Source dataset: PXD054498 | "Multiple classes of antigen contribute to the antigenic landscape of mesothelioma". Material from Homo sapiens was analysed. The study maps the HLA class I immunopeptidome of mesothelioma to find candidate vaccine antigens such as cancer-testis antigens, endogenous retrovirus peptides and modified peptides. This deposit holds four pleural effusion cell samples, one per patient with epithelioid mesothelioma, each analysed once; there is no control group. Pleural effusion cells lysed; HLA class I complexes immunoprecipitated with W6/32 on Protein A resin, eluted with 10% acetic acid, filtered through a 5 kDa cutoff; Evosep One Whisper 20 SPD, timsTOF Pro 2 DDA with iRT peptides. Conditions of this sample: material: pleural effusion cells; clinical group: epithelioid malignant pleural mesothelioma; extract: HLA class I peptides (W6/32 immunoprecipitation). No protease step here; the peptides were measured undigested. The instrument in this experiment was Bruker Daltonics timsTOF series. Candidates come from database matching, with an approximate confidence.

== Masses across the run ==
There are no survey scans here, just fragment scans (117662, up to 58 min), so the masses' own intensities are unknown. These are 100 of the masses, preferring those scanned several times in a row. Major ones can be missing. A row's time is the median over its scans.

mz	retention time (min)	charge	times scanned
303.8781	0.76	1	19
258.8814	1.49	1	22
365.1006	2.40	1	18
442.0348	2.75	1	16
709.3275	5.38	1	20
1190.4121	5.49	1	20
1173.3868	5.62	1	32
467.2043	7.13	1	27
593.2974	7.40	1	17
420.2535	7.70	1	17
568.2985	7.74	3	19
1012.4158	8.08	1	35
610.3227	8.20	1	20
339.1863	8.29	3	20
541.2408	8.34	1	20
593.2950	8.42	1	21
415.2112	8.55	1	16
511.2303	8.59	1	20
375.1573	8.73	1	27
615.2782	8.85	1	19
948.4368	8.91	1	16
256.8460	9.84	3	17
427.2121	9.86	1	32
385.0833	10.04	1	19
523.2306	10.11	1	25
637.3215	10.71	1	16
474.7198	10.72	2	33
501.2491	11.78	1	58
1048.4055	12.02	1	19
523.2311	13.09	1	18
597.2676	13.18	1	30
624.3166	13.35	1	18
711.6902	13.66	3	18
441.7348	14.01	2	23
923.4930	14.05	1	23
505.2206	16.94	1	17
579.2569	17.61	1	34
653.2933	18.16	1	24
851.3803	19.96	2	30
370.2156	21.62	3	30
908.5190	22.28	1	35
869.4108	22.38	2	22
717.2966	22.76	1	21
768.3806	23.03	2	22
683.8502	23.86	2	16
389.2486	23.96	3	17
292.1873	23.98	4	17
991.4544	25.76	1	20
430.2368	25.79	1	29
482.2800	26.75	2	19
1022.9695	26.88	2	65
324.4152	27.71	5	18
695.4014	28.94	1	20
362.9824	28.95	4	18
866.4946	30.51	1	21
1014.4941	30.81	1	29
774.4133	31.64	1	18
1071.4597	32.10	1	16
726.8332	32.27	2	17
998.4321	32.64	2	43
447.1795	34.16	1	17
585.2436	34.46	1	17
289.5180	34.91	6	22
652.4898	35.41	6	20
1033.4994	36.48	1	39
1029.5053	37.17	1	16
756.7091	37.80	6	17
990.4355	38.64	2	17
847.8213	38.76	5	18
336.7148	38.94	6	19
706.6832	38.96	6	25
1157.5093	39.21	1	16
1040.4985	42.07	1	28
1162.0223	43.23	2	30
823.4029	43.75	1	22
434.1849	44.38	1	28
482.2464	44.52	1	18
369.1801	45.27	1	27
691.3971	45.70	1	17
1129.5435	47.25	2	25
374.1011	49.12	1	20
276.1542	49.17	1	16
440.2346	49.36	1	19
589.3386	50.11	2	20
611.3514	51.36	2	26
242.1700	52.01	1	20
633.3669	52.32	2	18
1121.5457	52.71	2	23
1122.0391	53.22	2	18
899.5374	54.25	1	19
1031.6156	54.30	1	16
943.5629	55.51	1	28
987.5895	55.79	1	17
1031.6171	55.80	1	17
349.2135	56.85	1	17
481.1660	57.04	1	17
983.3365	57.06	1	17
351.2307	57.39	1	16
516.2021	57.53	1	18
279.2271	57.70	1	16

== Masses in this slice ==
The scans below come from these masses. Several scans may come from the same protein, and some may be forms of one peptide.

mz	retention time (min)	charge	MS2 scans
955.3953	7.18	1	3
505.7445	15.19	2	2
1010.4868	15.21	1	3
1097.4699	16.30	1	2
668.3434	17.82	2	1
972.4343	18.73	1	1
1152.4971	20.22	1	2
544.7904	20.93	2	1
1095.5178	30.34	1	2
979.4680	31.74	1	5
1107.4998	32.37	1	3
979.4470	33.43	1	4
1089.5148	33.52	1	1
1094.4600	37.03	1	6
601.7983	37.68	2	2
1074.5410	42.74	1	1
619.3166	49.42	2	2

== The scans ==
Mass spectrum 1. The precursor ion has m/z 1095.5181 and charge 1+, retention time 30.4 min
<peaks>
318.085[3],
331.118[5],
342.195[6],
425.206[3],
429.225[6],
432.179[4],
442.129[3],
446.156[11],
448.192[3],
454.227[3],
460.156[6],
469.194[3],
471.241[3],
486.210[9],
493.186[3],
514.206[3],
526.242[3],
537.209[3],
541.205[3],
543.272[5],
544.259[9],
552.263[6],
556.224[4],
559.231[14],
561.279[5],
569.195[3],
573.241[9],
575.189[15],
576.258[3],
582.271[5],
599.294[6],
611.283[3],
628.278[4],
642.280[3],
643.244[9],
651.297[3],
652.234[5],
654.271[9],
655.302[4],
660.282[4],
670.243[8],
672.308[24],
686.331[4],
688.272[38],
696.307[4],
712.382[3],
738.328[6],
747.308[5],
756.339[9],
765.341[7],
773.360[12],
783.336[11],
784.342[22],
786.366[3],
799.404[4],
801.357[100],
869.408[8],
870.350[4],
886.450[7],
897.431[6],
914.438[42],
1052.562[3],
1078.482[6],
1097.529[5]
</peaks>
Putative IDs:
* LLDSDQELY: confident, 99%
Peak labels:
318.085  int DSD
331.118  int SDQ
342.195  b(3)
429.225  b(4)
460.156  int SDQE
486.210  int DQEL
526.242  b(5)-H2O
544.259  b(5)
552.263  y(4)
655.302  b(6)-NH3
672.308  b(6)
773.360  a(7)
783.336  b(7)-H2O
784.342  b(7)-NH3
801.357  b(7)
886.450  a(8)
897.431  b(8)-NH3
914.438  b(8)
1078.482  parent-NH3

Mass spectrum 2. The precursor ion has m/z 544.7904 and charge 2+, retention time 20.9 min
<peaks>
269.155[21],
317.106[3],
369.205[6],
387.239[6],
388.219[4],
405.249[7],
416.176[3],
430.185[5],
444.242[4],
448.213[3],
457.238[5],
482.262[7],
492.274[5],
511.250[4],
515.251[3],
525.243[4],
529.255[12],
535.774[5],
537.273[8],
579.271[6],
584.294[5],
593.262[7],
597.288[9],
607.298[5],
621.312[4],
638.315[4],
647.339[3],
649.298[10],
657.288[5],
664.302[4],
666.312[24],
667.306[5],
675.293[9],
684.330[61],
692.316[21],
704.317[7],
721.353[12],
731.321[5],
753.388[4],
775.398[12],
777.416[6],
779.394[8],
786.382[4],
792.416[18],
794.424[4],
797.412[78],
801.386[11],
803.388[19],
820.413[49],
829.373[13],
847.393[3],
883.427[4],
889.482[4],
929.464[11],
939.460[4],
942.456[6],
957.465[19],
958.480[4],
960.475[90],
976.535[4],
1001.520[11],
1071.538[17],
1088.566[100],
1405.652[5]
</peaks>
Putative IDs:
* KYLSDNVHL: confident, 99%
Peak labels:
269.155  y(2)
317.106  int SDN
387.239  b(3)-H2O
388.219  b(3)-NH3
405.249  b(3)
416.176  int SDNV
430.185  int LSDN
482.262  y(4)
492.274  b(4)
535.774  parent-H2O++
579.271  y(5)-H2O
597.288  y(5)
607.298  b(5)
666.312  y(6)-H2O
667.306  y(6)-NH3
684.330  y(6)
704.317  b(6)-NH3
721.353  b(6)
779.394  y(7)-H2O
792.416  a(7)
797.412  y(7)
803.388  b(7)-NH3
820.413  b(7)
929.464  a(8)
939.460  b(8)-H2O
942.456  y(8)-H2O
957.465  b(8)
958.480  b(8) M+1
960.475  y(8)
1088.566  parent

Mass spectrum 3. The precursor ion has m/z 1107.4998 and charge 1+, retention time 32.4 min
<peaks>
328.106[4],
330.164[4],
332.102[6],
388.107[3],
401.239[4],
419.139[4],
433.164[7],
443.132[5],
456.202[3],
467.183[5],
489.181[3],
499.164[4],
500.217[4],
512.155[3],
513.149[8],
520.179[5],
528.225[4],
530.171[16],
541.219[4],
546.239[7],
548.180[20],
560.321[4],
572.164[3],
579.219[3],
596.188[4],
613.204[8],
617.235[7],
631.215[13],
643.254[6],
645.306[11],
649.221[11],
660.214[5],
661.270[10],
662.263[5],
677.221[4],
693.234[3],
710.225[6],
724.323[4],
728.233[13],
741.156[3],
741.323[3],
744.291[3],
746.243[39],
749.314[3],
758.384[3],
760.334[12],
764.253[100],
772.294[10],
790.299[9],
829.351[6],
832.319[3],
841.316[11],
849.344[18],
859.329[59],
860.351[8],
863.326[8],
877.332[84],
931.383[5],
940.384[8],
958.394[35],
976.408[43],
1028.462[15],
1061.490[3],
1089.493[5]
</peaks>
Putative IDs:
* SEDSETDIVL: confident, 99%
Peak labels:
330.164  int TDI
332.102  b(3)
419.139  b(4)
520.179  a(5)
530.171  b(5)-H2O
548.180  b(5)
560.321  y(5)
631.215  b(6)-H2O
649.221  b(6)
746.243  b(7)-H2O
758.384  y(7)-H2O
764.253  b(7)
849.344  a(8)
859.329  b(8)-H2O
877.332  b(8)
958.394  b(9)-H2O
976.408  b(9)
1089.493  parent-H2O

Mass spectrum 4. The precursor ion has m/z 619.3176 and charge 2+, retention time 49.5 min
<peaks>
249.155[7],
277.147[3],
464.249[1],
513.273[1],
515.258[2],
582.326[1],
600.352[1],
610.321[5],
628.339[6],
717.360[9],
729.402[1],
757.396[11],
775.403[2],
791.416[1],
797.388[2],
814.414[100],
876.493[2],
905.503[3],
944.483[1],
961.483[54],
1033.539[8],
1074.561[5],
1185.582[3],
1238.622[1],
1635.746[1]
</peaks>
Putative IDs:
* YLFPNRLEW: confident, 99%
Peak labels:
249.155  a(2)
277.147  b(2)
513.273  int NRLE
610.321  parent-H2O++
717.360  y(5)
791.416  b(6)
797.388  y(6)-NH3
814.414  y(6)
961.483  y(7)
1033.539  b(8)
1074.561  y(8)

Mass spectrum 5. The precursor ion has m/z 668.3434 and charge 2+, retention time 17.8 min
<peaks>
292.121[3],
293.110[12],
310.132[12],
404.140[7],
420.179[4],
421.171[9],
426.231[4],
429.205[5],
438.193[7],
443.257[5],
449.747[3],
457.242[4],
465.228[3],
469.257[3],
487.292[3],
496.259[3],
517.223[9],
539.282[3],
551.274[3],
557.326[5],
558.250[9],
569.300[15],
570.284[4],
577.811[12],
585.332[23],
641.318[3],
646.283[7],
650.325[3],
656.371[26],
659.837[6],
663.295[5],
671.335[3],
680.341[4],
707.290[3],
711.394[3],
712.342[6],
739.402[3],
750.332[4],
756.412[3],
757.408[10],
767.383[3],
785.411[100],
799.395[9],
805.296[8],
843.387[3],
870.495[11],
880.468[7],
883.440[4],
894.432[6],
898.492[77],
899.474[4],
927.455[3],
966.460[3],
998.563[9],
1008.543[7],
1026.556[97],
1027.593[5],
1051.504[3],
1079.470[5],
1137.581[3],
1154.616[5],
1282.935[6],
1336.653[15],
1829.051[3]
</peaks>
Putative IDs:
* KVSQAAAELQQY: confident, 99%
Peak labels:
293.110  y(2)-NH3
310.132  y(2)
420.179  y(3)-H2O
421.171  y(3)-NH3
426.231  b(4)-NH3
438.193  y(3)
443.257  b(4)
449.747  b(9)++
551.274  y(4)
569.300  b(11)-NH3++
577.811  b(11)++
585.332  b(6)
656.371  b(7)
659.837  parent-NH3++
663.295  y(5)-NH3
757.408  a(8)
767.383  b(8)-H2O
785.411  b(8)
870.495  a(9)
880.468  b(9)-H2O
898.492  b(9)
998.563  a(10)
1008.543  b(10)-H2O
1026.556  b(10)
1137.581  b(11)-NH3
1154.616  b(11)

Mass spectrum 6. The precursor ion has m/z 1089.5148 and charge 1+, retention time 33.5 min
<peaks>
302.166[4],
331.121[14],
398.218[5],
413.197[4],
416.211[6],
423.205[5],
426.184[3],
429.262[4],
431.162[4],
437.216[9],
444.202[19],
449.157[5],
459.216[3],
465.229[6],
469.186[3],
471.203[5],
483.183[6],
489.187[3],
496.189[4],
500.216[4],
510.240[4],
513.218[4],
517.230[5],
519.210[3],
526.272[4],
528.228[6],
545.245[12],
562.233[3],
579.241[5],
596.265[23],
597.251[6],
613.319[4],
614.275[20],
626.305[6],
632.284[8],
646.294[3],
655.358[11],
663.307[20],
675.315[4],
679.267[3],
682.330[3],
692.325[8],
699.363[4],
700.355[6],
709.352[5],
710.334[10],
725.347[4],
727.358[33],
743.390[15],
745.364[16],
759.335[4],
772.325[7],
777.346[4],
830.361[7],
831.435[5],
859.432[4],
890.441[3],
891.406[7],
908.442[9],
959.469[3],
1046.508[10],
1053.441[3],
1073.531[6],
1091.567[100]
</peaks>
Putative IDs:
* NSEITSLYY: fairly confident, 90%
Peak labels:
302.166  int ITS
331.121  b(3)
416.211  a(4)
426.184  b(4)-H2O
444.202  b(4)
465.229  int TSLY
528.228  b(5)-NH3
545.245  b(5)
614.275  b(6)-H2O
632.284  b(6)
646.294  y(5)
727.358  b(7)-H2O
745.364  b(7)
891.406  b(8)-NH3
908.442  b(8)

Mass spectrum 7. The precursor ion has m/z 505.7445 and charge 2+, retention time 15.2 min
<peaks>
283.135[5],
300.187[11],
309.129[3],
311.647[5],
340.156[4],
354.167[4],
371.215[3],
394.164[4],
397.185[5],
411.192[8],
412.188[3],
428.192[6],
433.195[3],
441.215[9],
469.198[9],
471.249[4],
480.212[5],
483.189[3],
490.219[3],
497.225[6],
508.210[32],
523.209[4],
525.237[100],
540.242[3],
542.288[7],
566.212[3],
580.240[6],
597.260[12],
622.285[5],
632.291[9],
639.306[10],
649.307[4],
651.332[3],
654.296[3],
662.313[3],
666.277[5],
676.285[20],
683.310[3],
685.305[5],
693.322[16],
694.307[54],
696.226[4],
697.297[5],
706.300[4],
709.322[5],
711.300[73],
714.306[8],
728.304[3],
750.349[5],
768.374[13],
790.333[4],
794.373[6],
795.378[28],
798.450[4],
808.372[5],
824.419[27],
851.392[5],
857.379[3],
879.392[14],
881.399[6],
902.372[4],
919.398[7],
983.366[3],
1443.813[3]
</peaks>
Putative IDs:
* GEPGQAGNPAL: confident, 99%
Peak labels:
283.135  int PGQ
300.187  y(3)
340.156  int AGNP
411.192  int PGQAG
412.188  int PGQAG M+1
469.198  b(5)
471.249  y(5)
497.225  parent-NH3++
523.209  b(6)-NH3
525.237  int PGQAGN
540.242  b(6)
542.288  y(6)
580.240  b(7)-NH3
597.260  b(7)
683.310  a(8)
711.300  b(8)
790.333  b(9)-H2O
808.372  b(9)
824.419  y(9)
851.392  a(10)
879.392  b(10)

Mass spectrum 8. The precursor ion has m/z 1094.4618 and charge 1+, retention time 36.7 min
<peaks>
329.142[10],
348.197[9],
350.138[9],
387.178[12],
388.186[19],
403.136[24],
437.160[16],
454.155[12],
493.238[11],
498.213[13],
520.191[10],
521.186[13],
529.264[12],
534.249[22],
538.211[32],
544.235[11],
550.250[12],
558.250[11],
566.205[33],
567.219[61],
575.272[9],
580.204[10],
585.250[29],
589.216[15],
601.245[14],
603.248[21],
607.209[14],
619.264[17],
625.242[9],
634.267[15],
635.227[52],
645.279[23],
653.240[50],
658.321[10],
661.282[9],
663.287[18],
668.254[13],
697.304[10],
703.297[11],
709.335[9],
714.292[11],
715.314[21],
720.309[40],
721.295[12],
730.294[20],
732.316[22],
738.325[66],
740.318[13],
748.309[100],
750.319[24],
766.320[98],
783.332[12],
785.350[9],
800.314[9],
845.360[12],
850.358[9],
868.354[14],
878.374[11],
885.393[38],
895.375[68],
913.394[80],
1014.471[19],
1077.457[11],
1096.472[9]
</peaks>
Putative IDs:
* YSEGESLFY: confident, 99%
Peak labels:
329.142  y(2)
437.160  b(4)
529.264  y(4)
538.211  a(5)
566.205  b(5)
625.242  a(6)
635.227  b(6)-H2O
653.240  b(6)
658.321  y(5)
697.304  y(6)-H2O
715.314  y(6)
738.325  a(7)
748.309  b(7)-H2O
766.320  b(7)
885.393  a(8)
895.375  b(8)-H2O
913.394  b(8)
1077.457  parent-NH3

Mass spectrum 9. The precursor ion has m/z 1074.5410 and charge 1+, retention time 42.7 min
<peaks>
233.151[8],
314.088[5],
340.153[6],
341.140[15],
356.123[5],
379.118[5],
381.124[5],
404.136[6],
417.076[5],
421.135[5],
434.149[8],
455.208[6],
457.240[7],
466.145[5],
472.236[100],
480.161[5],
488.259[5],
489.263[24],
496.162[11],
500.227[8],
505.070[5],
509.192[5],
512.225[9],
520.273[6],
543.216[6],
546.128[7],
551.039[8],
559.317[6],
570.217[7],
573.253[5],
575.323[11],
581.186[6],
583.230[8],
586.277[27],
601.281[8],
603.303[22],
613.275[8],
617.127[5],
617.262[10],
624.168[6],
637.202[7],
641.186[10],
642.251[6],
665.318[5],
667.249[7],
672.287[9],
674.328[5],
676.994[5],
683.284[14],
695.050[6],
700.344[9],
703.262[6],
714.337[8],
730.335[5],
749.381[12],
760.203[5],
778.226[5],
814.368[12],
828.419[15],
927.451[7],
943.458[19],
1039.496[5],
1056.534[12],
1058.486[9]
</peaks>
Putative IDs:
* FIIDNPQDL: confident, 99%
Peak labels:
340.153  int NPQ
341.140  int PQD
455.208  y(4)-NH3
472.236  y(4)
489.263  b(4)
586.277  y(5)
603.303  b(5)
683.284  y(6)-H2O
700.344  b(6)
814.368  y(7)
828.419  b(7)
927.451  y(8)
943.458  b(8)
1056.534  parent-H2O

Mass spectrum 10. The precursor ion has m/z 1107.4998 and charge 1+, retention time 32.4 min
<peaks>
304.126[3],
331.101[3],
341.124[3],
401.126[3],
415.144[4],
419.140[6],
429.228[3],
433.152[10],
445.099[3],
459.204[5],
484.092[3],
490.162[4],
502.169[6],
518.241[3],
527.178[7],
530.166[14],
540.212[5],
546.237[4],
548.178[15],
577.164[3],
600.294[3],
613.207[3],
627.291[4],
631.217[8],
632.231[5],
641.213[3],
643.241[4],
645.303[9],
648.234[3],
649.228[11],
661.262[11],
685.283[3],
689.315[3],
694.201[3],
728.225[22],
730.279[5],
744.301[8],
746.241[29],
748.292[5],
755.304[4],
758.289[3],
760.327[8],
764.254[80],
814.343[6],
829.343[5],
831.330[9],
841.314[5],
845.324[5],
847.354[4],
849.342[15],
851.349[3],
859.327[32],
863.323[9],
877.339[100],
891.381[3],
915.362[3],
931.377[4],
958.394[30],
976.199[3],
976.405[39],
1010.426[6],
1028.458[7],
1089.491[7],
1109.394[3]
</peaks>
The same precursor as scan 3 and at about the same time. Shared peaks include scan 3's b(4), b(5), b(6), b(7), b(8) and b(9).
Putative IDs:
* SEDSETDIVL: confident, 99%
Peak labels:
419.140  b(4)
429.228  int TDIV
433.152  int DSET
459.204  int ETDI
530.166  b(5)-H2O
548.178  b(5)
631.217  b(6)-H2O
632.231  b(6)-H2O M+1
649.228  b(6)
746.241  b(7)-H2O
764.254  b(7)
849.342  a(8)
859.327  b(8)-H2O
877.339  b(8)
958.394  b(9)-H2O
976.405  b(9)
1089.491  parent-H2O

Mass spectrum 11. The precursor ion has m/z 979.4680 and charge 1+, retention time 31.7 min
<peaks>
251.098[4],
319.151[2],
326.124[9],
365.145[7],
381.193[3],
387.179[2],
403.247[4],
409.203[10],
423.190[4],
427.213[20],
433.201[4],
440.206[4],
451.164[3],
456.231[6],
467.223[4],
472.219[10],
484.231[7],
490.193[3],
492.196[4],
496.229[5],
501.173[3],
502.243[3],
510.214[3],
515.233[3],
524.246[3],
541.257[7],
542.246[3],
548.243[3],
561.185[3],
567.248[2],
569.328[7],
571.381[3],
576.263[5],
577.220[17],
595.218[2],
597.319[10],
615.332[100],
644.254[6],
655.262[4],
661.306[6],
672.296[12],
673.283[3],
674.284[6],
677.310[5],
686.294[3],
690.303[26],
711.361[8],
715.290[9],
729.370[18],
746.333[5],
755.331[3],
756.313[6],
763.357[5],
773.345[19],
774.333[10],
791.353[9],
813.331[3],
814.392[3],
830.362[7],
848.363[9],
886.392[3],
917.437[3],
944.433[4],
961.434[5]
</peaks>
Putative IDs:
* SYNPDLTGL: confident, 99%
Peak labels:
251.098  b(2)
365.145  b(3)
387.179  int DLTG
403.247  y(4)
427.213  int PDLT
440.206  int NPDL
484.231  int PDLTG
490.193  int YNPD
577.220  b(5)
597.319  y(6)-H2O
615.332  y(6)
672.296  b(6)-H2O
673.283  b(6)-NH3
690.303  b(6)
711.361  y(7)-H2O
729.370  y(7)
763.357  a(7)
773.345  b(7)-H2O
774.333  b(7)-NH3
791.353  b(7)
830.362  b(8)-H2O
848.363  b(8)
961.434  parent-H2O

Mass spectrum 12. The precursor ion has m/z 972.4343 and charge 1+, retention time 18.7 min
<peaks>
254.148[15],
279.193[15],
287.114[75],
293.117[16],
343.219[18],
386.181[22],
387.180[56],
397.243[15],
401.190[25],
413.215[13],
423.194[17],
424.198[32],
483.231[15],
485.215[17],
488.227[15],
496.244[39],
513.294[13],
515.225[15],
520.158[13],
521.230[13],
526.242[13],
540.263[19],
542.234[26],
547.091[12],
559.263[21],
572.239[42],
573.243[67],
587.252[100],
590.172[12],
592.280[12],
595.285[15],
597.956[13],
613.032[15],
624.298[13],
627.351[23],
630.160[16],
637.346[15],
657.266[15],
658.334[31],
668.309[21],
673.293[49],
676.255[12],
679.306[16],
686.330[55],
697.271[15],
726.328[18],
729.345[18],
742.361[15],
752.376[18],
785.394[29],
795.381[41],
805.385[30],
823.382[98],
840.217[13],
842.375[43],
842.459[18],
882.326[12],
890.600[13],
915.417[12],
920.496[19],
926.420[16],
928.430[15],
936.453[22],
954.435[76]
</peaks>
Putative IDs:
* GEITGEVHM: confident, 99%
Peak labels:
287.114  y(2)
386.181  y(3)
387.180  int TGEV
401.190  b(4)
423.194  int GEVH
515.225  y(4)
559.263  a(6)
572.239  y(5)
587.252  b(6)
658.334  a(7)
668.309  b(7)-H2O
673.293  y(6)
686.330  b(7)
795.381  a(8)
805.385  b(8)-H2O
823.382  b(8)
915.417  y(8)
954.435  parent-H2O

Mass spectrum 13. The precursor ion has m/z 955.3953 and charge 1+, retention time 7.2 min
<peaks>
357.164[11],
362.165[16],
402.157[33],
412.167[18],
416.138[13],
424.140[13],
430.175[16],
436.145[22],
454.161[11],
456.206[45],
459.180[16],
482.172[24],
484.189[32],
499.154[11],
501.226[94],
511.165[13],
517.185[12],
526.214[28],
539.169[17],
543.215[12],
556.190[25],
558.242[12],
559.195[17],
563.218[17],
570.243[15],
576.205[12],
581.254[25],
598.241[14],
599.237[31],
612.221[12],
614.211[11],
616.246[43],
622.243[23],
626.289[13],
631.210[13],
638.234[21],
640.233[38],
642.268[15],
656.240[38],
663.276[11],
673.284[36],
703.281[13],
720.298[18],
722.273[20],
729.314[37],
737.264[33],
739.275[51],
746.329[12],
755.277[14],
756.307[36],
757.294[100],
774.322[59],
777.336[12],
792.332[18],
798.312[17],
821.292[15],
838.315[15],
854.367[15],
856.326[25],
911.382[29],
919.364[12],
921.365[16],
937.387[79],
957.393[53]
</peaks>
Putative IDs:
* VTDNADGTY: confident, 99%
Peak labels:
402.157  int TDNA
412.167  b(4)-H2O
416.138  int DNAD
484.189  b(5)-NH3
501.226  b(5)
526.214  y(5)
598.241  b(6)-H2O
599.237  b(6)-NH3
616.246  b(6)
622.243  y(6)-H2O
656.240  b(7)-NH3
673.284  b(7)
737.264  y(7)-H2O
746.329  a(8)
755.277  y(7)
756.307  b(8)-H2O
757.294  b(8)-NH3
774.322  b(8)
838.315  y(8)-H2O
856.326  y(8)
937.387  parent-H2O

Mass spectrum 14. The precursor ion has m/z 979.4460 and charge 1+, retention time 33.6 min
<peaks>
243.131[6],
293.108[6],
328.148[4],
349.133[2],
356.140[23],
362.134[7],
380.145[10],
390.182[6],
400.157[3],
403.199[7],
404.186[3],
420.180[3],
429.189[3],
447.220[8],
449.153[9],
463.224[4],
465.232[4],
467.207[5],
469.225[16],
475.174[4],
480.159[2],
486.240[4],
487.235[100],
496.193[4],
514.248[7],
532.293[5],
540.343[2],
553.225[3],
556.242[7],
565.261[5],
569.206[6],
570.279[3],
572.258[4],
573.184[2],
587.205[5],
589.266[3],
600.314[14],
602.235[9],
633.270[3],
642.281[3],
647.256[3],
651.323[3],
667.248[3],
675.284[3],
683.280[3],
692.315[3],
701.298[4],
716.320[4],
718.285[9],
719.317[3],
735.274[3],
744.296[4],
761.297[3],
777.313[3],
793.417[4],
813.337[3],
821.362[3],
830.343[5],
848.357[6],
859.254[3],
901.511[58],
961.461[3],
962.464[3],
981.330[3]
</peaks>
Putative IDs:
* YESLPEEL: confident, 99%
Peak labels:
243.131  y(2)-H2O
293.108  b(2)
356.140  int PEE
380.145  b(3)
390.182  y(3)
469.225  y(4)-H2O
487.235  y(4)
572.258  b(5)-H2O
600.314  y(5)
701.298  b(6)-H2O
719.317  b(6)
830.343  b(7)-H2O
848.357  b(7)

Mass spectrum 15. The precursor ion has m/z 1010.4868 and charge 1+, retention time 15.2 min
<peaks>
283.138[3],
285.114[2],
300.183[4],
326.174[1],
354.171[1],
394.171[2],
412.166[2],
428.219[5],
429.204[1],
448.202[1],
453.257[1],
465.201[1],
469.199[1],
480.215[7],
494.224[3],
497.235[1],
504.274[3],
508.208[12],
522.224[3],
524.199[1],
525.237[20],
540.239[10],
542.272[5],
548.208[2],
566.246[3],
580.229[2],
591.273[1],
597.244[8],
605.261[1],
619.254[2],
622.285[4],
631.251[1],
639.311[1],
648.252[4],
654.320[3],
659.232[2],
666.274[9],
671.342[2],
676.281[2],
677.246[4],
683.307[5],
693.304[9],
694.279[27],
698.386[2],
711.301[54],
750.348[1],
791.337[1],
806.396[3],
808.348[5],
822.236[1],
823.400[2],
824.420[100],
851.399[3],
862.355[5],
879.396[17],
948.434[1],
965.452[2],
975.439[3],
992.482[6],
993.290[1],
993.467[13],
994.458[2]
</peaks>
Same neutral mass as scan 7, in a different charge state and at about the same time. Shared peaks include that scan's b(5), b(6), b(8), b(10), y(3) and y(9).
Putative IDs:
* GEPGQAGNPAL: confident, 99%
Peak labels:
283.138  int PGQ
300.183  y(3)
354.171  int PGQA
469.199  b(5)
522.224  b(6)-H2O
525.237  int PGQAGN
540.239  b(6)
542.272  y(6)
580.229  b(7)-NH3
597.244  b(7)
683.307  a(8)
693.304  b(8)-H2O
694.279  b(8)-NH3
711.301  b(8)
791.337  b(9)-NH3
808.348  b(9)
824.420  y(9)
851.399  a(10)
862.355  b(10)-NH3
879.396  b(10)
992.482  parent-H2O
993.467  parent-NH3
994.458  parent-NH3 M+1

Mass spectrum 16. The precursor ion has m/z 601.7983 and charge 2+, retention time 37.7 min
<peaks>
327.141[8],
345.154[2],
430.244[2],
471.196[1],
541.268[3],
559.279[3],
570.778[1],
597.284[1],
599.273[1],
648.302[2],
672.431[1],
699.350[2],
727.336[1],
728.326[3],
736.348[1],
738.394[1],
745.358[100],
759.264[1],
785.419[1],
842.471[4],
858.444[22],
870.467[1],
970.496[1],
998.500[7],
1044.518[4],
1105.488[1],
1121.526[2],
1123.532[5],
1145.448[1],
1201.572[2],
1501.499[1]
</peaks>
Putative IDs:
* GTWLPSRAEW: confident, 99%
Peak labels:
327.141  b(3)-H2O
345.154  b(3)
541.268  int PSRAE
648.302  y(5)
728.326  y(6)-NH3
745.358  y(6)
858.444  y(7)
970.496  a(9)
998.500  b(9)
1044.518  y(8)

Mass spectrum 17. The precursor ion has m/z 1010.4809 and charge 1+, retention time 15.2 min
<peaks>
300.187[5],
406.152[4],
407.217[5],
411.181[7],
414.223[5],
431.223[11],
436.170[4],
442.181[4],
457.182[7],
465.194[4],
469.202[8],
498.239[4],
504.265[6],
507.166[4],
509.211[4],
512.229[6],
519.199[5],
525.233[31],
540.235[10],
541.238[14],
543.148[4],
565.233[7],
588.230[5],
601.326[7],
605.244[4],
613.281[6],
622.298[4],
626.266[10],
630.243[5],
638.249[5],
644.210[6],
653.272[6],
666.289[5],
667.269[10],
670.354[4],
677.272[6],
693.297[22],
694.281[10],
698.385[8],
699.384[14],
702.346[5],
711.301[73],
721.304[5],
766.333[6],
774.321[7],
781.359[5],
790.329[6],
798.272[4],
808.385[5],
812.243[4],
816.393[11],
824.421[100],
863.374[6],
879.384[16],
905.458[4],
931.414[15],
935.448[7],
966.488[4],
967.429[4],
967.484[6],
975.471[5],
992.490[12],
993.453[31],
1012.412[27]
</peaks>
Same neutral mass as scan 7, in a different charge state and at about the same time. Shared peaks include scan 7's b(5), b(6), b(8), b(9), b(10), y(3) and y(9).
Putative IDs:
* GEPGQAGNPAL: confident, 99%
Peak labels:
300.187  y(3)
414.223  y(4)
469.202  b(5)
525.233  int PGQAGN
540.235  b(6)
670.354  y(7)
693.297  b(8)-H2O
694.281  b(8)-NH3
711.301  b(8)
790.329  b(9)-H2O
808.385  b(9)
824.421  y(9)
879.384  b(10)
935.448  y(10)-H2O
992.490  parent-H2O
993.453  parent-NH3

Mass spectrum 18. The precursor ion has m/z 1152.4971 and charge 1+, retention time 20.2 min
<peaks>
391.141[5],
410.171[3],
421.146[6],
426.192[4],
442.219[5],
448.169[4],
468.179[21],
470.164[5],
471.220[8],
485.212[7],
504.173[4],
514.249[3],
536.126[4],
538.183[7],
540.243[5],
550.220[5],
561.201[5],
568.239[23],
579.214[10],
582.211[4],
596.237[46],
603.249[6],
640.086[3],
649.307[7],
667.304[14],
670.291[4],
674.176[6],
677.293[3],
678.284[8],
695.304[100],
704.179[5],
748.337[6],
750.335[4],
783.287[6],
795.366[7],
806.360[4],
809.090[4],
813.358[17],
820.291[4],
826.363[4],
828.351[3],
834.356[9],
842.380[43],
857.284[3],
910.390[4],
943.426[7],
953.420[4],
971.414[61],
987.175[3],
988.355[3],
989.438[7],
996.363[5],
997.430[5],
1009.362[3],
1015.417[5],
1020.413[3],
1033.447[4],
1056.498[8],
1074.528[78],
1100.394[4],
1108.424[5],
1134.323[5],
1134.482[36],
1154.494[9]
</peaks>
Putative IDs:
* HSDQQVFEY: confident, 99%
Peak labels:
468.179  b(4)
471.220  int DQQV
568.239  a(5)
579.214  b(5)-NH3
596.237  b(5)
667.304  y(5)-H2O
677.293  b(6)-H2O
678.284  b(6)-NH3
695.304  b(6)
795.366  y(6)-H2O
842.380  b(7)
910.390  y(7)-H2O
943.426  a(8)
971.414  b(8)
1015.417  y(8)
1134.482  parent-H2O

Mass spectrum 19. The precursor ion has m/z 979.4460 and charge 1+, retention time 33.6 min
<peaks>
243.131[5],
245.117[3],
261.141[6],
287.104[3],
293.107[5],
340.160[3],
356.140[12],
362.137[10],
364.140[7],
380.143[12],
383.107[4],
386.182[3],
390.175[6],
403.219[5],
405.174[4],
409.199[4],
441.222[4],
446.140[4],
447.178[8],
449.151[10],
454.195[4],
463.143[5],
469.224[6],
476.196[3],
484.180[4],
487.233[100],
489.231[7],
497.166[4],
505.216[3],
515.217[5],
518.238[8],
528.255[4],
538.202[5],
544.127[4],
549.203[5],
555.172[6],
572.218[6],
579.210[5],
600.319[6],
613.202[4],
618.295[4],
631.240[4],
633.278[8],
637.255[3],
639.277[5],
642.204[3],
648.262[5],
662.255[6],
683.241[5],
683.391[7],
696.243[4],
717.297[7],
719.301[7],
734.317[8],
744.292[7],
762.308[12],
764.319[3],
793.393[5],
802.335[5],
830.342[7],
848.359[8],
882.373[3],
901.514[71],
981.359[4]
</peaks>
The same precursor as scan 14 and at about the same time. The peaks in common include scan 14's b(2), b(3), b(6), b(7), y(3), y(4) and y(5).
Putative IDs:
* YESLPEEL: confident, 99%
Peak labels:
243.131  y(2)-H2O
261.141  y(2)
293.107  b(2)
356.140  int PEE
380.143  b(3)
390.175  y(3)
469.224  y(4)-H2O
487.233  y(4)
600.319  y(5)
719.301  b(6)
830.342  b(7)-H2O
848.359  b(7)

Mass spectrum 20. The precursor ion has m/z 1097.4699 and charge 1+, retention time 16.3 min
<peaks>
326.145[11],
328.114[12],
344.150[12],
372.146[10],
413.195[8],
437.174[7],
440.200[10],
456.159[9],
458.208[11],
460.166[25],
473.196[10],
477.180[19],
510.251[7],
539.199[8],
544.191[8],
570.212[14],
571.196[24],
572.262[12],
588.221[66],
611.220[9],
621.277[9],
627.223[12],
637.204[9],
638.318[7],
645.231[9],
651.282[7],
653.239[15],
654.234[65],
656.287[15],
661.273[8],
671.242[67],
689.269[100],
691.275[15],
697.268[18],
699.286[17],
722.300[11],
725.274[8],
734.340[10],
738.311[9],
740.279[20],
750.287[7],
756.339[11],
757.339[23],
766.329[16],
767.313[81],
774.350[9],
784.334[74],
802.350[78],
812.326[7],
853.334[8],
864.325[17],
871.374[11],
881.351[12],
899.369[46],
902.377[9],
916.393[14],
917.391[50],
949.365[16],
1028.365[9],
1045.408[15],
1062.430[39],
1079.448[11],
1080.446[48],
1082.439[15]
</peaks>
Putative IDs:
* DTENQTLNY: confident, 99%
Peak labels:
326.145  int NQT-H2O
344.150  int NQT
372.146  int ENQ
460.166  b(4)
473.196  int TENQ
510.251  y(4)
570.212  b(5)-H2O
571.196  b(5)-NH3
588.221  b(5)
621.277  y(5)-NH3
661.273  a(6)
689.269  b(6)
734.340  y(6)-H2O
774.350  a(7)
784.334  b(7)-H2O
802.350  b(7)
899.369  b(8)-NH3
916.393  b(8)
1079.448  parent-H2O
1080.446  parent-NH3

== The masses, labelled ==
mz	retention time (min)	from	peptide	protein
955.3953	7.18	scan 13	VTDNADGTY	FLNB
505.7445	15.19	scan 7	GEPGQAGNPAL	FLNB
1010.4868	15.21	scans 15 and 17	GEPGQAGNPAL	FLNB
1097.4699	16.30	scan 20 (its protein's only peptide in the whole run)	DTENQTLNY	KIAA1217 (rests on one peptide)
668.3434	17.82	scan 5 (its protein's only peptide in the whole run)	KVSQAAAELQQY	GNG10 (rests on one peptide)
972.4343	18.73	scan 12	GEITGEVHM	FLNB
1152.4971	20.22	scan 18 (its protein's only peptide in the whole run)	HSDQQVFEY	UTP4 (rests on one peptide)
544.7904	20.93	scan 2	KYLSDNVHL	CDC37
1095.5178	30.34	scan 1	LLDSDQELY	GRK2
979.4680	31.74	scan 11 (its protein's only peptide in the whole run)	SYNPDLTGL	CBLB (rests on one peptide)
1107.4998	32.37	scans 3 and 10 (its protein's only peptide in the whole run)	SEDSETDIVL	GNL2 (rests on one peptide)
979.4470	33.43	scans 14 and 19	YESLPEEL	CDC37
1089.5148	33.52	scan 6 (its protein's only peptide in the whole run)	NSEITSLYY	TENM2 (rests on one peptide)
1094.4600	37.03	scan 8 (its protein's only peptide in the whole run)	YSEGESLFY	VPS41 (rests on one peptide)
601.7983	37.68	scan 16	GTWLPSRAEW	AASDHPPT
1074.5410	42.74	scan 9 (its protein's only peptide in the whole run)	FIIDNPQDL	PLXNA2 (rests on one peptide)
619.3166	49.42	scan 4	YLFPNRLEW	GRK2 (or a close relative)

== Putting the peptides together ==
- Scans 1 and 4: 2 peptides of Beta-adrenergic receptor kinase 1 (GRK2, P25098). These scans cover residues 498-506 and 582-590 of its 689 residues. 1 of the peptides could also come from a close relative.
- Scans 2, 14 and 19: 2 peptides of Hsp90 co-chaperone Cdc37 (CDC37, Q16543). These scans cover residues 173-181 and 298-305 of its 378 residues.
- Scans 7, 12, 13, 15 and 17: 3 peptides of Filamin-B (FLNB, O75369). These scans cover residues 1282-1290, 1758-1766 and 2376-2386 of its 2602 residues.